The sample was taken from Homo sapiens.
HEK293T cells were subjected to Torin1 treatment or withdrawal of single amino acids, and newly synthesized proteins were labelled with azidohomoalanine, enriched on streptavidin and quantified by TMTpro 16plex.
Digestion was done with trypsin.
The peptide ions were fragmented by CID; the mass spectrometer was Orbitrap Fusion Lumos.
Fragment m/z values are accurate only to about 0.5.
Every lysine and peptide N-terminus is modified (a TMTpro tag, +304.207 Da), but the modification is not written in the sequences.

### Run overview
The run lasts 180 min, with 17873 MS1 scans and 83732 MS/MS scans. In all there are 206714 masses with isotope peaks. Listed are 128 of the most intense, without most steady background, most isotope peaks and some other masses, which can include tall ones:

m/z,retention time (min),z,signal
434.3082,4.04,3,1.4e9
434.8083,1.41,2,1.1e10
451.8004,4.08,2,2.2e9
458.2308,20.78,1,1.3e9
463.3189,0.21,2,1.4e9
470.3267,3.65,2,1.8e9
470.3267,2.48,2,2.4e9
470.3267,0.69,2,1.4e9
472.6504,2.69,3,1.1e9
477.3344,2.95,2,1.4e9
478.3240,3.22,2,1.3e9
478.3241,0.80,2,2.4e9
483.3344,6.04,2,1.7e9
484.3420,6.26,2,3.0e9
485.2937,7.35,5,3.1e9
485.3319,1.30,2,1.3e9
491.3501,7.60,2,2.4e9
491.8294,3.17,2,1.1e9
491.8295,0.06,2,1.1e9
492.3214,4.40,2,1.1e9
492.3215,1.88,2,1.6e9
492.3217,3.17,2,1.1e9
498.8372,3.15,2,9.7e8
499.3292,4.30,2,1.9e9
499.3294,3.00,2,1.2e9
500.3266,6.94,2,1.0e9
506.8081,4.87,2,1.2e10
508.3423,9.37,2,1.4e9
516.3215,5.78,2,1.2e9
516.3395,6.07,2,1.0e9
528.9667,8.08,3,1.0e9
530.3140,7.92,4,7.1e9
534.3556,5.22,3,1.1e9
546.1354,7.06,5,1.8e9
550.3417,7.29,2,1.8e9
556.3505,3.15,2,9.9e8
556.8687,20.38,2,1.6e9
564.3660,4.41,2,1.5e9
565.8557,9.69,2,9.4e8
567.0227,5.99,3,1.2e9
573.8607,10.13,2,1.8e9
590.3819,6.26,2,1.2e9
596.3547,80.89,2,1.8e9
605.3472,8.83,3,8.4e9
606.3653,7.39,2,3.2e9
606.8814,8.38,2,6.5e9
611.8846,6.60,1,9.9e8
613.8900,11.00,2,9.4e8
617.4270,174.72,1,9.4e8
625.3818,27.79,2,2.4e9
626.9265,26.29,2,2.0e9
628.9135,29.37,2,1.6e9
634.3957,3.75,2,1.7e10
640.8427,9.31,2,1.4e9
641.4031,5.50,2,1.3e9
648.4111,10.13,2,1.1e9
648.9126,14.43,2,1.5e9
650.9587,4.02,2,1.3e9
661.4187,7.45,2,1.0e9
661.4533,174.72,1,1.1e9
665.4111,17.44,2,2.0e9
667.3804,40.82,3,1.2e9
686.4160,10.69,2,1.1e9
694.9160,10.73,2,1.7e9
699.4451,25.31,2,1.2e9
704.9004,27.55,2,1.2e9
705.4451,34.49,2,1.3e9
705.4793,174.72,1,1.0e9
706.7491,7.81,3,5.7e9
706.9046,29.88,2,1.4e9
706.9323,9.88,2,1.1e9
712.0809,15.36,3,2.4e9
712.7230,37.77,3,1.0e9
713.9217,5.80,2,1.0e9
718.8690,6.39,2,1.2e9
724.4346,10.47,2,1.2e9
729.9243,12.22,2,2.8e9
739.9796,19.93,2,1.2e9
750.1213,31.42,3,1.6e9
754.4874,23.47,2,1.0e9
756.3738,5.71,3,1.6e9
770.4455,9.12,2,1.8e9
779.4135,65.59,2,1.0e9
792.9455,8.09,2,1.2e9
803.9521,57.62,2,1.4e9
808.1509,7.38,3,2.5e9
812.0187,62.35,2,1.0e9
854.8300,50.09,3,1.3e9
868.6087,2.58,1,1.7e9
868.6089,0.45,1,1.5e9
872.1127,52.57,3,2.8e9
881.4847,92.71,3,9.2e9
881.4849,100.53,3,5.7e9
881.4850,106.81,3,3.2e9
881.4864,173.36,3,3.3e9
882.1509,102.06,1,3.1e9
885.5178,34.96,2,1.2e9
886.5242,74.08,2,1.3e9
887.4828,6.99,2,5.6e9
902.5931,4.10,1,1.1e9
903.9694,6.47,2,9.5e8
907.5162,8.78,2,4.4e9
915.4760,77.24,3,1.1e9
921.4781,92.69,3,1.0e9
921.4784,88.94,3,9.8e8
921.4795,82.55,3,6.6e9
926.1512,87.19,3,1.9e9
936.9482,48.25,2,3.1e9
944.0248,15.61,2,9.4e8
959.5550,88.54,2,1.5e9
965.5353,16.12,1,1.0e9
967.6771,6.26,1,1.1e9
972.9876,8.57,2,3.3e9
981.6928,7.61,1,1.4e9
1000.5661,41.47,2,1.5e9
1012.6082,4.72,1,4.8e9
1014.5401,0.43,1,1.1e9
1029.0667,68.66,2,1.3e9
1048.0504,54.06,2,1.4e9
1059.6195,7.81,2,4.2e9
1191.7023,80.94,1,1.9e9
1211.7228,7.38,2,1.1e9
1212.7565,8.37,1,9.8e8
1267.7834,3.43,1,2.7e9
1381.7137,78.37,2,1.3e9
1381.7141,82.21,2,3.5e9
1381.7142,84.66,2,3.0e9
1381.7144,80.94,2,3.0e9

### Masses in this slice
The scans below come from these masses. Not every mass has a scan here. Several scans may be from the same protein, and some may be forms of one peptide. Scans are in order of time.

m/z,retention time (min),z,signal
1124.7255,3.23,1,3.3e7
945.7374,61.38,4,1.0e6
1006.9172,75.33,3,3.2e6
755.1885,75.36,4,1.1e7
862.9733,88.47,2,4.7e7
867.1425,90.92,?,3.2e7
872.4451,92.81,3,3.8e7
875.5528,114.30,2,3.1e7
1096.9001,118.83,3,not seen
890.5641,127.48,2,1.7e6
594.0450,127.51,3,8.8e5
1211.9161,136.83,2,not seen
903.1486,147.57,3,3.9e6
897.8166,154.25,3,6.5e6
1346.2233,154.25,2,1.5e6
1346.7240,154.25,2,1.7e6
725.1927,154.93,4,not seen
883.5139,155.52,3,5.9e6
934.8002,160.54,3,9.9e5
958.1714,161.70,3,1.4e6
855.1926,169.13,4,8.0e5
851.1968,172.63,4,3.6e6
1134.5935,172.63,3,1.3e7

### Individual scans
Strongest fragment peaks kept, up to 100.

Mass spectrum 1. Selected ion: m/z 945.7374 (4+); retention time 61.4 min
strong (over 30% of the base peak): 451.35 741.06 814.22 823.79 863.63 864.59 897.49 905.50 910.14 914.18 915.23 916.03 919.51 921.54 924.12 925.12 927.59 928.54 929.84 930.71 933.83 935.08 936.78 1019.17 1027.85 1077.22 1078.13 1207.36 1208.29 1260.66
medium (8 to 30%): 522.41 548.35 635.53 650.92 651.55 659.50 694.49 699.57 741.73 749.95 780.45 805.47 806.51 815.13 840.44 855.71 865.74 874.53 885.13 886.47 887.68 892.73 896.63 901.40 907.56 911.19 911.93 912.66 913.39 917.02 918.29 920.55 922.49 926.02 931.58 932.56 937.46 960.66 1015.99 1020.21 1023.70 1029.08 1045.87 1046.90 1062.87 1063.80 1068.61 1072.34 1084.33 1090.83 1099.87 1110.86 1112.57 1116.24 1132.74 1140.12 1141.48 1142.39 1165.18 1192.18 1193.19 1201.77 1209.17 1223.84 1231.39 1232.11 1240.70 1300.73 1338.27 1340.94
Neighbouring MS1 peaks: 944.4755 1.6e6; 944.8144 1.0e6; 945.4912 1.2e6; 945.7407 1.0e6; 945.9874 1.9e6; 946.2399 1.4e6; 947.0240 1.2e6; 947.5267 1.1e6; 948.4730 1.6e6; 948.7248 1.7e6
Fragment matches:
y1 +K: 451.35
y2 +A: 522.41
y3 +H: 659.50
y6 +VTT: 960.66
y9 +PQD: 1300.73
y13(2+): 863.63
y17(2+): 1077.22
b8: 1260.66
b9(2+) +H: 699.57
b10(2+) +T: 749.95
b11(2+) +Q: 814.22
b13(2+) +PN: 919.51
b15(2+) +ES: 1027.85
b17(2+) +PQ: 1140.12
b5-18: 886.47
b3 or y10(2+): 694.49
Shortlist:
1. EMEPLGWIHTQPNESPQLSPQDVTTHAK isolated at M+1	0.40
2. EMEPLGWIHTQPNESPQ(+0.98)LSPQDVTTHAK	0.20
3. EMEPLGWIHTQPN(+0.98)ESPQLSPQDVTTHAK	0.10
4. EMEPLGWIHTQ(+0.98)PNESPQLSPQDVTTHAK	0.05

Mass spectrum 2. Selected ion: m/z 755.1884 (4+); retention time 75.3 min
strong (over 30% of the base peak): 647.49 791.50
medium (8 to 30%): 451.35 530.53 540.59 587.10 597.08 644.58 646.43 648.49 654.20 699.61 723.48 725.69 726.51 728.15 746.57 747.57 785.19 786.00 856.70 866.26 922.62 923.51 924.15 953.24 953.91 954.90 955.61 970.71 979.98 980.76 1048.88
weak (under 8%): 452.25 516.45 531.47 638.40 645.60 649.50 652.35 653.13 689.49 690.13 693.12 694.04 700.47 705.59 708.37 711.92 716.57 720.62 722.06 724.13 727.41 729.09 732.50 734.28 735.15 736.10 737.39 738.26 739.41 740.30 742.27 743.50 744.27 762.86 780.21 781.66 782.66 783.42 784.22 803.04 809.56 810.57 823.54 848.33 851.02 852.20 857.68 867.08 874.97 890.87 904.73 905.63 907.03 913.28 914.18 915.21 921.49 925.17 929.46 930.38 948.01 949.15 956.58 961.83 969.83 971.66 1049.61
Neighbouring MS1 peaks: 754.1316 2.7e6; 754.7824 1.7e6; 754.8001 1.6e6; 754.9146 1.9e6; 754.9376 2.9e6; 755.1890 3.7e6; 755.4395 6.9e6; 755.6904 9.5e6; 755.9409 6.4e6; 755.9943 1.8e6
Fragment matches:
y1 +K: 451.35
y3 +PV: 647.49
y4(2+) +K: 540.59
y5(2+) +L: 597.08
y9(2+): 866.26
y10(2+) +D: 923.51
y11(2+) +L: 979.98
y12(2+) +H: 1048.88
y12(3+): 699.61
b3 +NLN: 646.43
b4 +Y: 809.56
b5 +L: 922.62
b6(2+) +H: 530.53
b7(2+) +L: 587.10
b8(2+) +D: 644.58
y6(2+) or y11(3+): 654.20
b11(2+) or b16(3+): 856.70
y1 13C: 452.25
y3 13C: 648.49
b4 13C: 810.57
Shortlist:
1. NLNYLHLDYNFNLKPVK	0.99

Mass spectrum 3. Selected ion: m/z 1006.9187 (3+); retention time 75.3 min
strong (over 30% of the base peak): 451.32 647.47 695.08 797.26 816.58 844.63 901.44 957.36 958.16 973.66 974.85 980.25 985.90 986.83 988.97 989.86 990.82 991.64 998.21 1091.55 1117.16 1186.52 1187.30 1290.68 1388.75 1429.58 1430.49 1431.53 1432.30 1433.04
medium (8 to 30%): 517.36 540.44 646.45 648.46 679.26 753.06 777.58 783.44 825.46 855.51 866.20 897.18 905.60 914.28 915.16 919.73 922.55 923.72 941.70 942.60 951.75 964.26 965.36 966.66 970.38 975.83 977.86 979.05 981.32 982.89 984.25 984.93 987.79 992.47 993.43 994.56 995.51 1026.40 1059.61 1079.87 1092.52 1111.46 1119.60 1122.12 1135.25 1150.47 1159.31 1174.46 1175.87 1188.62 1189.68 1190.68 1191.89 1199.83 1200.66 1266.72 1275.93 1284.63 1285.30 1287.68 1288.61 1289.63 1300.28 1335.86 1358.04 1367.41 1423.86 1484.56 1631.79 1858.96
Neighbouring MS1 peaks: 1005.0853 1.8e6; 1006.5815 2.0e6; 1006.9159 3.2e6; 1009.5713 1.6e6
Fragment matches:
y1 +K: 451.32
y3 +PV: 647.47
y4 +K: 1079.87
y4(2+): 540.44
y9(2+): 866.20
y10(2+) +D: 923.72
y11(2+) +L: 980.25
y16(2+): 1300.28
b3 +NLN: 646.45
b5 +YL: 922.55
b6 +H: 1059.61
b8 +LD: 1287.68
b13(2+): 970.38
b16(2+) +KPV: 1284.63
y5-17: 1175.87
b14(2+) or y14(2+): 1186.52
y3 13C: 648.46
b8 13C: 1288.61
Shortlist:
1. NLNYLHLDYNFNLKPVK isolated at M+1	0.70
2. NLNYLHLDYN(+0.98)FNLKPVK	0.20
3. NLNYLHLDYNFN(+0.98)LKPVK	0.05
The extra dalton could be deamidation or an isotope peak.

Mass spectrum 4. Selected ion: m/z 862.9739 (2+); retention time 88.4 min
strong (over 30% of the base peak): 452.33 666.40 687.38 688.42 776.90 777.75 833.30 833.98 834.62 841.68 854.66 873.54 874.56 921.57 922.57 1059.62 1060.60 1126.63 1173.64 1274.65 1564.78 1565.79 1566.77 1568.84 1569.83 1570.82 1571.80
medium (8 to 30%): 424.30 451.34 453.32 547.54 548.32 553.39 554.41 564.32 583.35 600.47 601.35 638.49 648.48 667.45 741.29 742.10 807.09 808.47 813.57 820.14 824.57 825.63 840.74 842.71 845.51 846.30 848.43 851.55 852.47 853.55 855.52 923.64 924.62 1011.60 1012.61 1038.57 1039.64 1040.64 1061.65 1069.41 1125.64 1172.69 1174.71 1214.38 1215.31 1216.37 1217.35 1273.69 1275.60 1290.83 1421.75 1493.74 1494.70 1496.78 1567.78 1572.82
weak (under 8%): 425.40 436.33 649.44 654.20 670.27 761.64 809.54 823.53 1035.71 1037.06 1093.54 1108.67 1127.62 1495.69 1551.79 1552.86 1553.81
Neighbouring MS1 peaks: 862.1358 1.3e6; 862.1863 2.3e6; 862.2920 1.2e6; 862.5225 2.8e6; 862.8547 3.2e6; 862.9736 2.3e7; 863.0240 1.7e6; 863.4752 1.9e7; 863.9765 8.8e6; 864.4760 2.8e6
Fragment matches:
y5: 600.47
y6 +S: 687.38
y7 +W: 873.54
y8 +W: 1059.62
y9 +L: 1172.69
y10 +T: 1273.69
b1 +F: 452.33
b2 +T: 553.39
b3 +L: 666.40
b4 +W: 852.47
b5 +W: 1038.57
b6 +S: 1125.64
y5-17: 583.35
y6-17: 670.27
b3-18: 648.48
b4-18: 834.62
b6-17: 1108.67
a1: 424.30
a3: 638.49
a4: 824.57
b1 13C: 453.32
Shortlist:
1. FTLWWSPTINR	0.99

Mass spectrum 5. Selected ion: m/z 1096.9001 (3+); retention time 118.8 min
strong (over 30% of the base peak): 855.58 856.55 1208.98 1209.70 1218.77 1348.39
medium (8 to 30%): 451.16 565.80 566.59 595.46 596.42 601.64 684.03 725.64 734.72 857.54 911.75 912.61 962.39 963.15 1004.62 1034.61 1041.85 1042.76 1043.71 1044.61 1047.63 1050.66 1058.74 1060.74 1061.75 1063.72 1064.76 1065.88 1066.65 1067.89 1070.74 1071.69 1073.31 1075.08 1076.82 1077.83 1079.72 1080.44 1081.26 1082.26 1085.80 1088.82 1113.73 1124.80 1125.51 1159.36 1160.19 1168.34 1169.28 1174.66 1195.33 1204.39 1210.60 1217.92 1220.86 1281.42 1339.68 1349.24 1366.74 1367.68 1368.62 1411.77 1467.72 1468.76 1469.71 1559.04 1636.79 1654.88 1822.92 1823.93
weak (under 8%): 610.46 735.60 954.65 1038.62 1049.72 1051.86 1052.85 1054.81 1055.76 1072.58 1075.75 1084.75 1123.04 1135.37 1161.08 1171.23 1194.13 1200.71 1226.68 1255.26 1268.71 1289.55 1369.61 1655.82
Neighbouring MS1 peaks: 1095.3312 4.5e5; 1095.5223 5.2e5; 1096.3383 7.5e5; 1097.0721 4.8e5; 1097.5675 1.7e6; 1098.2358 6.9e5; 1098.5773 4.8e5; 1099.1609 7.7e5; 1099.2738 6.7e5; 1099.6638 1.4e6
Fragment matches:
y5: 595.46
y7 +PY: 855.58
y8 +V: 954.65
y17(2+): 911.75
y18(2+) +T: 962.39
y22(2+): 1195.33
b6: 1047.63
b8(2+) +TA: 610.46
b9 +F: 1366.74
b9(2+): 684.03
b10 +T: 1467.72
b18(2+): 1124.80
b19(2+) +S: 1168.34
b20(2+) +V: 1217.92
b19-18(2+): 1159.36
b20-18(2+): 1208.98
y7 13C: 856.55
b9 13C: 1367.68
Shortlist:
1. HEEEAFTAFTPAPEDSLASVPYPPLLR	0.90

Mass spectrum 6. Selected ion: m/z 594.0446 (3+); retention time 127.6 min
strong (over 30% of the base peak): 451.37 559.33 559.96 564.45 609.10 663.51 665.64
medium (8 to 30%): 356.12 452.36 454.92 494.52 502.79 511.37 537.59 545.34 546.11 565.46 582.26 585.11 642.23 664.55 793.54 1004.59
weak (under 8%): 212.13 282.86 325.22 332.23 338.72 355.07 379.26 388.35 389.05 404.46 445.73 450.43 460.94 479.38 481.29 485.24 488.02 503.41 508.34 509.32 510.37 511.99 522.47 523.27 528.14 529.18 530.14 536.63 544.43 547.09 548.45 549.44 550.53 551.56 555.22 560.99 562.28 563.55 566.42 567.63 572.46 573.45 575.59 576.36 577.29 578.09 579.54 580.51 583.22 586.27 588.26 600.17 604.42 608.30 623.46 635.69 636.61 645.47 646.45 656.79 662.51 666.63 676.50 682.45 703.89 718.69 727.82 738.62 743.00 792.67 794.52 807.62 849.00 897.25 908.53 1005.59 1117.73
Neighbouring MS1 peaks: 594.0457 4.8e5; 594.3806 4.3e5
Fragment matches:
y1 +K: 451.37
y2 +I: 564.45
y3 +V: 663.51
y6(2+) +PNI: 494.52
b4: 793.54
b6 +PN: 1004.59
b6(2+): 502.79
b7 +I: 1117.73
b7(2+): 559.33
b8(2+) +V: 609.10
b9(2+) +I: 665.64
y1 13C: 452.36
y2 13C: 565.46
y3 13C: 664.55
b4 13C: 794.52
b6 13C: 1005.59
Shortlist:
1. LLDFPNIVIK	0.99

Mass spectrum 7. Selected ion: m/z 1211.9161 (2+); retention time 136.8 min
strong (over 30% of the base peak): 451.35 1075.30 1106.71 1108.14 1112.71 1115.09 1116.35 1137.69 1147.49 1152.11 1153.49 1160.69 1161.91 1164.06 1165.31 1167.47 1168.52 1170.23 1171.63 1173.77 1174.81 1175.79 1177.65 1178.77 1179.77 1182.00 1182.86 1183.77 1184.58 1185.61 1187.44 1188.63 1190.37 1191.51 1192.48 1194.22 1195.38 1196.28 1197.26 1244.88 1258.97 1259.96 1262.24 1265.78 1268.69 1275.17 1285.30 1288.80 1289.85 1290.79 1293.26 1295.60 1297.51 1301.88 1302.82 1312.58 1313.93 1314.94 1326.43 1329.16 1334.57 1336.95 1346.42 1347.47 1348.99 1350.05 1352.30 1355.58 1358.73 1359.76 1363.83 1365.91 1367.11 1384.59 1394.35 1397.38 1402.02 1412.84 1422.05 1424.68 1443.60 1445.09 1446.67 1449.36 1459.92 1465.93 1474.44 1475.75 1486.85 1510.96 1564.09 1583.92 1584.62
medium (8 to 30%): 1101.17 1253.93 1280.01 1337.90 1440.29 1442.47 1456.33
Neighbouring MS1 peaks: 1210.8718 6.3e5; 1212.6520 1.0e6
Fragment matches: -
Shortlist: unassigned

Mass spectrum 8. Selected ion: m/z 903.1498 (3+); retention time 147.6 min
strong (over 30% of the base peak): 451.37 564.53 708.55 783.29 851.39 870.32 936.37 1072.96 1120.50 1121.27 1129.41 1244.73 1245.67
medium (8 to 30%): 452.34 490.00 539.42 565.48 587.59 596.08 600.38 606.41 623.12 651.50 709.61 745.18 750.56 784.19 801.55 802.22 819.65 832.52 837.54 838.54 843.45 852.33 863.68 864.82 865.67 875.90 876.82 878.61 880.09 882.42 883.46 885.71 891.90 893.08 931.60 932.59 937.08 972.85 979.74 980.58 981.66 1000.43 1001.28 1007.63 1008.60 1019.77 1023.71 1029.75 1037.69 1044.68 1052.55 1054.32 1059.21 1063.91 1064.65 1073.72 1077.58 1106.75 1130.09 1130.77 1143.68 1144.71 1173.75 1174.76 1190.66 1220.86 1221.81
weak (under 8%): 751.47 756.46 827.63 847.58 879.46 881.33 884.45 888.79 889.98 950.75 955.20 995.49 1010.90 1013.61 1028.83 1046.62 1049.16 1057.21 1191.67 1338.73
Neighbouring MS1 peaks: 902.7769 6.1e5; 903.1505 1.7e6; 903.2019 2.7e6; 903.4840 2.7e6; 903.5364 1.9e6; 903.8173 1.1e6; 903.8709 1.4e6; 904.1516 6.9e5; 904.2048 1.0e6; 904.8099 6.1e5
Fragment matches:
y1 +K: 451.37
y2 +L: 564.53
y3 +W: 750.56
y5 +DD: 980.58
y6 +Y: 1143.68
b3 +ATE: 606.41
b7: 1077.58
b8 +L: 1190.66
b8(2+): 596.08
b11(2+) +FNL: 783.29
b14(2+) +YDD: 979.74
b15(2+) +W: 1072.96
b16(2+) +L: 1129.41
y4-18: 847.58
y1 13C: 452.34
y2 13C: 565.48
y5 13C: 981.66
b8 13C: 1191.67
Shortlist:
1. ATEPQM(+15.99)VLFNLYDDWLK	0.90

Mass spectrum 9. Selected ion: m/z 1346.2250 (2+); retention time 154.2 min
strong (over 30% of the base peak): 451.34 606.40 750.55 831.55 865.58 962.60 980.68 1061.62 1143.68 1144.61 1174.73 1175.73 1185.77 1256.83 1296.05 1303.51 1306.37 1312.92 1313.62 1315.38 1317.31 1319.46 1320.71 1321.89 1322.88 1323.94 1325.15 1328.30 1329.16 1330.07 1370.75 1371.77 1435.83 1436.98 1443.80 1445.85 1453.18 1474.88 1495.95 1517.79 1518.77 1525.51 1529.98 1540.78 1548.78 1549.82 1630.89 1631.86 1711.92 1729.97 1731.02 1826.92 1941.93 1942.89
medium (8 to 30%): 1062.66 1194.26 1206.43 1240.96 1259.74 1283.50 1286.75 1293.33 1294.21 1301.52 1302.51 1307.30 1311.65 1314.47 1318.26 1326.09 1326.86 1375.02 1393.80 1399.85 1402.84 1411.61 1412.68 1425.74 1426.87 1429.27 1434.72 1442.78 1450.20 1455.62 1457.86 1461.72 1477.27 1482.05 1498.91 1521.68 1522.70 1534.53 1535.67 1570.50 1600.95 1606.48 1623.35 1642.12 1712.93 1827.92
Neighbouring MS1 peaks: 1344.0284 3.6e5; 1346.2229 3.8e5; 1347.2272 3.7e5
Compared with scan 8, this peptide measures about 15.99 Da lighter. The peaks in common include that scan's b3, y1, y3, y5 and y6. Moved by the same mass: scan 8's b7 to 1061.62, b8 to 1174.73.
Fragment matches:
y1 +K: 451.34
y3 +WL: 750.55
y4 +D: 865.58
y5 +D: 980.68
y6 +Y: 1143.68
y7 +L: 1256.83
y8 +N: 1370.75
y9 +F: 1517.79
y10 +L: 1630.89
y11 +V: 1729.97
b3 +ATE: 606.40
b5 +PQ: 831.55
b6 +M: 962.60
b7 +V: 1061.62
b8 +L: 1174.73
b9 +F: 1321.89
b10 +N: 1435.83
b11 +L: 1548.78
b12 +Y: 1711.92
b13 +D: 1826.92
b14 +D: 1941.93
b7 13C: 1062.66
y6 13C: 1144.61
b8 13C: 1175.73
b9 13C: 1322.88
y8 13C: 1371.77
b10 13C: 1436.98
y9 13C: 1518.77
b11 13C: 1549.82
y10 13C: 1631.86
b12 13C: 1712.93
y11 13C: 1731.02
b13 13C: 1827.92
b14 13C: 1942.89
Shortlist:
1. ATEPQMVLFNLYDDWLK	0.99

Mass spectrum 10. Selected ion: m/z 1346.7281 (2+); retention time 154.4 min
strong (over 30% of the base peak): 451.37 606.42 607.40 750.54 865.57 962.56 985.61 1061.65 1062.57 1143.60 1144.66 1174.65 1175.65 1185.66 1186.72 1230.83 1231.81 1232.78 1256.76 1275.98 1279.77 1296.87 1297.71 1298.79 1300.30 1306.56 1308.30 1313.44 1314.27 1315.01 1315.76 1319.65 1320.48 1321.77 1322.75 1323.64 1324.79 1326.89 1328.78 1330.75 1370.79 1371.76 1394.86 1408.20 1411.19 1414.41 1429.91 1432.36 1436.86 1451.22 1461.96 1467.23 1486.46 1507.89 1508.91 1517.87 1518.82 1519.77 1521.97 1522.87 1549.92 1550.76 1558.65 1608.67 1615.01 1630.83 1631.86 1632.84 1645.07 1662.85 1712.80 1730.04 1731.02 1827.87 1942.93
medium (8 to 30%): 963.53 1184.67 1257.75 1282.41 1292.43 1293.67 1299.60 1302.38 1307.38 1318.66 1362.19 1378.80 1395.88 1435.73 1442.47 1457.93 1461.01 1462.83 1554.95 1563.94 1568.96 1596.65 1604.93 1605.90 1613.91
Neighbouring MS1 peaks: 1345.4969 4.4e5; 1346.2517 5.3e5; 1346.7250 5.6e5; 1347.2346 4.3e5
Relative to scan 9, this peptide measures about 1.01 Da heavier. Shared peaks include that scan's b7, b8, b9, y1, y3, y4, y6 and y7.
Fragment matches:
y1 +K: 451.37
y3 +WL: 750.54
y4 +D: 865.57
y6 +YD: 1143.60
y7 +L: 1256.76
y8 +N(+0.98): 1371.76
y9 +F: 1518.82
y10 +L: 1631.86
y11 +V: 1731.02
b3 +ATE: 606.42
b6 +PQM: 962.56
b7 +V: 1061.65
b8 +L: 1174.65
b9 +F: 1321.77
b10 +N(+0.98): 1436.86
b11 +L: 1549.92
b13 +YD: 1827.87
b14 +D: 1942.93
y10-18: 1613.91
a9: 1293.67
b3 13C: 607.40
b7 13C: 1062.57
y6 13C: 1144.66
y7 13C: 1257.75
b9 13C: 1322.75
y9 13C: 1519.77
b11 13C: 1550.76
y10 13C: 1632.84
Shortlist:
1. ATEPQMVLFN(+0.98)LYDDWLK	0.80
2. ATEPQ(+0.98)MVLFNLYDDWLK	0.05

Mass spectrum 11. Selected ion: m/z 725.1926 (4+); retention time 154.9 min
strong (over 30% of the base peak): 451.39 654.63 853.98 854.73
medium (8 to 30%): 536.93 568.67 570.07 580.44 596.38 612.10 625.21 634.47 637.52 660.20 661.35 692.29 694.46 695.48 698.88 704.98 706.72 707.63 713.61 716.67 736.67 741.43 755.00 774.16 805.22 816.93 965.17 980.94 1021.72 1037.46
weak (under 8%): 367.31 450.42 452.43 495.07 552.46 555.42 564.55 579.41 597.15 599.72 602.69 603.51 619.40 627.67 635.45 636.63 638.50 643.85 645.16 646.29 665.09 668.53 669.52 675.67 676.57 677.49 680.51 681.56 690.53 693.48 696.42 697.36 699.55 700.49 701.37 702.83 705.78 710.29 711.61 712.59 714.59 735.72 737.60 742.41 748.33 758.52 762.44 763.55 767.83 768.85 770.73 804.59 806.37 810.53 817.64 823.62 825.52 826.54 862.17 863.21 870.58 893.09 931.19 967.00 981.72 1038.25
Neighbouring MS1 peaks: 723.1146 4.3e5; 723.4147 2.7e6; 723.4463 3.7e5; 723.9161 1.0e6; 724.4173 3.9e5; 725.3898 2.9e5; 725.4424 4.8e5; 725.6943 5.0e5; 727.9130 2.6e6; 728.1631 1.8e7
Fragment matches:
y1 +K: 451.39
y2 +E: 580.44
y3 +G: 637.52
y4 +G: 694.46
y5 +M: 825.52
y9(2+): 596.38
b9(2+): 853.98
b12(2+) +PGV: 980.94
b13(2+) +L: 1037.46
y3-18: 619.40
y1 13C: 452.43
y3 13C: 638.50
y4 13C: 695.48
Shortlist:
1. LLKPFTWIVPGVLMGGEK	0.99

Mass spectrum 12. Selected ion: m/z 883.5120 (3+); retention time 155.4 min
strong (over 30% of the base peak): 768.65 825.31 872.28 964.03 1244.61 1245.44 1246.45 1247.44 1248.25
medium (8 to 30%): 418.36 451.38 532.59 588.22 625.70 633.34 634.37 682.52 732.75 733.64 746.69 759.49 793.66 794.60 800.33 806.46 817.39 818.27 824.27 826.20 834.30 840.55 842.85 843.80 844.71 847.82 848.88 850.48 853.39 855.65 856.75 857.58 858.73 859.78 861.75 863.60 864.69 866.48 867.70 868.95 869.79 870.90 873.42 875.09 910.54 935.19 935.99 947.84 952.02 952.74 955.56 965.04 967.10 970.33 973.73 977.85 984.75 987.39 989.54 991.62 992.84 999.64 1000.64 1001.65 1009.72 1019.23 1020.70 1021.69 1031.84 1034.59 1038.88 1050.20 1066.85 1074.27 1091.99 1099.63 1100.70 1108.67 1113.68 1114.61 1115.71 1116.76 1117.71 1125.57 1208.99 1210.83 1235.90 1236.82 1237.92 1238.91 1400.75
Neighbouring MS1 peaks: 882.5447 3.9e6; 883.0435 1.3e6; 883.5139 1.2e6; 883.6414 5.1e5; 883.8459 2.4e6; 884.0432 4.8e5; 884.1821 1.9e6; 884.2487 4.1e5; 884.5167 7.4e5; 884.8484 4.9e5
Fragment matches:
y9: 1113.68
y13(2+): 793.66
y14(2+) +K: 1009.72
y15(2+) +N: 1066.85
b1 +I: 418.36
b4(2+) +VNK: 532.59
b8(2+): 768.65
b9(2+) +L: 825.31
Shortlist:
1. IVNKWNTALIGLMTYFR	0.99

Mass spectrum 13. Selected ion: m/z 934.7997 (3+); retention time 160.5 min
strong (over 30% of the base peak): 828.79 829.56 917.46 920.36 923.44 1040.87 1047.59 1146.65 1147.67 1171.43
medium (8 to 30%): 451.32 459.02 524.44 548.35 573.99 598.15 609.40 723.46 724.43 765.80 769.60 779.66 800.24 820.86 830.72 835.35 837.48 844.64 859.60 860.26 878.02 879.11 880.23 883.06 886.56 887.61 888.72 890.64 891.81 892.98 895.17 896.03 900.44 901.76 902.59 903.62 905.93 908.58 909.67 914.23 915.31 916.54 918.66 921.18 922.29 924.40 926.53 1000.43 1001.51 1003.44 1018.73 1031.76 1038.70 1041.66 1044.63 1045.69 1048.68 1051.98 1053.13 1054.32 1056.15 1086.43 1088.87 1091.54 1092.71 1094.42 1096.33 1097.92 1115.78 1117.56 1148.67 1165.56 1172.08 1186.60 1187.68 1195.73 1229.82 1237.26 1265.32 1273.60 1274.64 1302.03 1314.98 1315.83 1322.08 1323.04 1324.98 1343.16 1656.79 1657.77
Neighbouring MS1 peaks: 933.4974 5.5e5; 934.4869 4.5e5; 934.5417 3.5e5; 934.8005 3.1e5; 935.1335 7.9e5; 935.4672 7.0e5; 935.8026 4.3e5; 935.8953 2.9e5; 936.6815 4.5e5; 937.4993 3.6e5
Fragment matches:
y5: 609.40
y6 +N: 723.46
y7 +Y: 886.56
y8 +N: 1000.43
y9 +W: 1186.60
y10 +S: 1273.60
y14: 1656.79
y14(2+): 828.79
b5: 916.54
b6 +M: 1047.59
b7 +V: 1146.65
b15(2+): 1040.87
b17(2+) +NF: 1171.43
b19(2+) +MG: 1265.32
y7 13C: 887.61
y8 13C: 1001.51
b7 13C: 1147.67
y10 13C: 1274.64
Shortlist:
1. FLGFFMVPAQSSWNYNFMGVR	0.99

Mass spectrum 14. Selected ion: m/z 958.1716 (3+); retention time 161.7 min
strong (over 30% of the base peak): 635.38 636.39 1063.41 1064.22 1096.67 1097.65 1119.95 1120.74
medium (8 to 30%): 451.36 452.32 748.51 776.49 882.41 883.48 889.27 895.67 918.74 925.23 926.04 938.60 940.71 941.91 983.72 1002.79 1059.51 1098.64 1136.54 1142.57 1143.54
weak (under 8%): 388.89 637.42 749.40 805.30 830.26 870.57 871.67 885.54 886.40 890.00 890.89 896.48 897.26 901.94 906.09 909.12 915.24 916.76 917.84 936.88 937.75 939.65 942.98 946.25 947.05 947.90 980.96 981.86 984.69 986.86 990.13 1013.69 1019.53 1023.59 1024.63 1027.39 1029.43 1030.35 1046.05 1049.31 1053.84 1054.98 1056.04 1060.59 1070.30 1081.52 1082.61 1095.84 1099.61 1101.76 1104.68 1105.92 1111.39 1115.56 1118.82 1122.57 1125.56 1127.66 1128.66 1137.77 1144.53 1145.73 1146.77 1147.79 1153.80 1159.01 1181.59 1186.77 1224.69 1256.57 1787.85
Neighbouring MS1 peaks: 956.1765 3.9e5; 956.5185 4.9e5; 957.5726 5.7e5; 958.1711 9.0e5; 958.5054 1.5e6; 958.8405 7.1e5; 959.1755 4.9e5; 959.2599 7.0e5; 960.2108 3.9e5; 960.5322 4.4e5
Fragment matches:
y3 +EFR: 451.36
y5 +PS: 635.38
y6 +I: 748.51
y7 +F: 895.67
y8 +Q: 1023.59
y9 +L: 1136.54
y14(2+): 889.27
b5: 870.57
b6 +L: 983.72
b7 +L: 1096.67
b15(2+): 1063.41
b16(2+) +I: 1119.95
y6 13C: 749.40
y7 13C: 896.48
b6 13C: 984.69
b7 13C: 1097.65
Shortlist:
1. FPSSFLLPDNWQLQFIPSEFR	0.99

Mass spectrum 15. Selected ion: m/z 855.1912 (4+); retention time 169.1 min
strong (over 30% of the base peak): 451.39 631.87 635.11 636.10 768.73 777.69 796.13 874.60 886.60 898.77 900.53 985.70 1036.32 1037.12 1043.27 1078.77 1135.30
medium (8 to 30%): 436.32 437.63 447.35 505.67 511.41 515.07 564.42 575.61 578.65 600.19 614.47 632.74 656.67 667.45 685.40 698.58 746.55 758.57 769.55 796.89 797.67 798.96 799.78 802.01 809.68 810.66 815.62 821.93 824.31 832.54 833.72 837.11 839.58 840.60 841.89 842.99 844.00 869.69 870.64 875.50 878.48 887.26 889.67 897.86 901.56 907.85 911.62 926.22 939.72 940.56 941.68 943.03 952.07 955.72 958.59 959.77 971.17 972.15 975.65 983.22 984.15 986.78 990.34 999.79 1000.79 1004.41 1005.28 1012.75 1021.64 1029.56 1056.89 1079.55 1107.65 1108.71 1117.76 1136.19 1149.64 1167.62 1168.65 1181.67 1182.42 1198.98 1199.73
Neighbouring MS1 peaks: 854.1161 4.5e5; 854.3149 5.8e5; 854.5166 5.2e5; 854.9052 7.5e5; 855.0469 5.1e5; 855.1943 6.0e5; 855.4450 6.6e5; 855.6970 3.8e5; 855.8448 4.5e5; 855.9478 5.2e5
Fragment matches:
y15(2+): 900.53
y17(2+) +GL: 985.70
y18(2+) +D: 1043.27
y19(2+) +A: 1078.77
y20(2+) +L: 1135.30
b7: 1021.64
b8 +Q: 1149.64
b15(2+): 955.72
a2: 447.35
Shortlist:
1. LGNVDAFQLADGLQYIFAHVGQLTGM(+15.99)YR	0.90

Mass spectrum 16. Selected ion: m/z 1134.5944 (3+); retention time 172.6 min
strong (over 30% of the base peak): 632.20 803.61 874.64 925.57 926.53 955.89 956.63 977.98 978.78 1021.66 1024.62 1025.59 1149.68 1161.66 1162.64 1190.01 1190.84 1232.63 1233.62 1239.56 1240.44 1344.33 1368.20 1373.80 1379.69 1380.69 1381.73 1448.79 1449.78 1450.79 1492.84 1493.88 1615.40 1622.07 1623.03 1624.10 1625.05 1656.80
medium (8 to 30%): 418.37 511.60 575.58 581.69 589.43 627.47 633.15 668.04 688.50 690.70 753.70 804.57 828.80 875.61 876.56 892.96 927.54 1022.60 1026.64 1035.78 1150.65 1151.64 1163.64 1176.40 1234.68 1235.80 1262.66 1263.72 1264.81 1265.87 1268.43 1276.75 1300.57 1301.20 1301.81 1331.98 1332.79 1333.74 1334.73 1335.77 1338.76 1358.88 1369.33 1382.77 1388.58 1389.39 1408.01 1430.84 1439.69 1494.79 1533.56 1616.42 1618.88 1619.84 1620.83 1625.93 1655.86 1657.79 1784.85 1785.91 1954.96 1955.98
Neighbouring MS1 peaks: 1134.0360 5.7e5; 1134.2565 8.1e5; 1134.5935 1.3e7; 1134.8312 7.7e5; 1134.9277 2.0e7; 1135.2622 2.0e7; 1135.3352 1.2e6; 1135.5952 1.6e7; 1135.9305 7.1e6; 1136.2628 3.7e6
Relative to scan 15, the neutral mass is about 15.97 Da lighter. The peaks in common include scan 15's b7, b8 and b15(2+). Shifted by that mass, divided by the ion's charge: scan 15's y17(2+) to 977.98.
Fragment matches:
y5: 627.47
y8 +GQL: 925.57
y9 +V: 1024.62
y10 +H: 1161.66
y11 +A: 1232.63
y12 +F: 1379.69
y13 +I: 1492.84
y14 +Y: 1655.86
y14(2+): 828.80
y17(2+) +GLQ: 977.98
y23(2+): 1300.57
b1 +L: 418.37
b3 +GN: 589.43
b4 +V: 688.50
b5 +D: 803.61
b6 +A: 874.64
b7 +F: 1021.66
b8 +Q: 1149.68
b9 +L: 1262.66
b10 +A: 1333.74
b11 +D: 1448.79
b13 +GL: 1618.88
b15(2+) +QY: 955.89
b19(2+): 1190.01
b20(2+) +V: 1239.56
b22(2+) +GQ: 1331.98
b23(2+) +L: 1388.58
b11-18: 1430.84
y18(3+) or y12(2+): 690.70
b5 13C: 804.57
b6 13C: 875.61
y8 13C: 926.53
b7 13C: 1022.60
b8 13C: 1150.65
b9 13C: 1263.72
b10 13C: 1334.73
Shortlist:
1. LGNVDAFQLADGLQYIFAHVGQLTGMYR	0.99

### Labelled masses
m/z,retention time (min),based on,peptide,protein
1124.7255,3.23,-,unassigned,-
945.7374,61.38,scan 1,EMEPLGWIHTQPNESPQLSPQDVTTHAK isolated at M+1 (only a guess),"PRPF8, if the peptide is right"
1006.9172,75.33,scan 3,NLNYLHLDYNFNLKPVK isolated at M+1 (uncertain),PRPF8
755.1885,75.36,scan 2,NLNYLHLDYNFNLKPVK,PRPF8
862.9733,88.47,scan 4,FTLWWSPTINR,PRPF8
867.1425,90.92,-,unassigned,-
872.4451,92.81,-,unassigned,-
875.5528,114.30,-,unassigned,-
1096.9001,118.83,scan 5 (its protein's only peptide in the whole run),HEEEAFTAFTPAPEDSLASVPYPPLLR,MRPS34 (rests on one peptide)
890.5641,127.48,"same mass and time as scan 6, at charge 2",LLDFPNIVIK,PRPF8
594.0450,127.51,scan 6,LLDFPNIVIK,PRPF8
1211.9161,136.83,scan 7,unassigned,-
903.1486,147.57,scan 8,ATEPQM(+15.99)VLFNLYDDWLK,PRPF8
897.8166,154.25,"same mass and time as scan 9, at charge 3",ATEPQMVLFNLYDDWLK,PRPF8
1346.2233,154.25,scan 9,ATEPQMVLFNLYDDWLK,PRPF8
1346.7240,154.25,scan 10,ATEPQMVLFN(+0.98)LYDDWLK (uncertain),PRPF8
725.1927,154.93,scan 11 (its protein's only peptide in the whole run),LLKPFTWIVPGVLMGGEK,DDX31 (rests on one peptide)
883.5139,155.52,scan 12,IVNKWNTALIGLMTYFR,PRPF8
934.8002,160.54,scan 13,FLGFFMVPAQSSWNYNFMGVR,PRPF8
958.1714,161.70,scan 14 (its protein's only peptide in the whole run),FPSSFLLPDNWQLQFIPSEFR,ALG9 (rests on one peptide)
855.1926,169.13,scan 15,LGNVDAFQLADGLQYIFAHVGQLTGM(+15.99)YR,PRPF8
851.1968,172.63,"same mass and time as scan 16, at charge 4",LGNVDAFQLADGLQYIFAHVGQLTGMYR,PRPF8
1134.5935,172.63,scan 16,LGNVDAFQLADGLQYIFAHVGQLTGMYR,PRPF8

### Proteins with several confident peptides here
- Scans 2, 3, 4, 6, 8, 9, 10, 12, 13, 15 and 16: 7 peptides of Pre-mRNA-processing-splicing factor 8 (PRPF8, Q6P2Q9). These scans cover residues 512-528, 566-593, 1259-1275, 1534-1544, 1876-1885, 1909-1925 and 2267-2287 of its 2335 residues. Scan 1 may belong here too.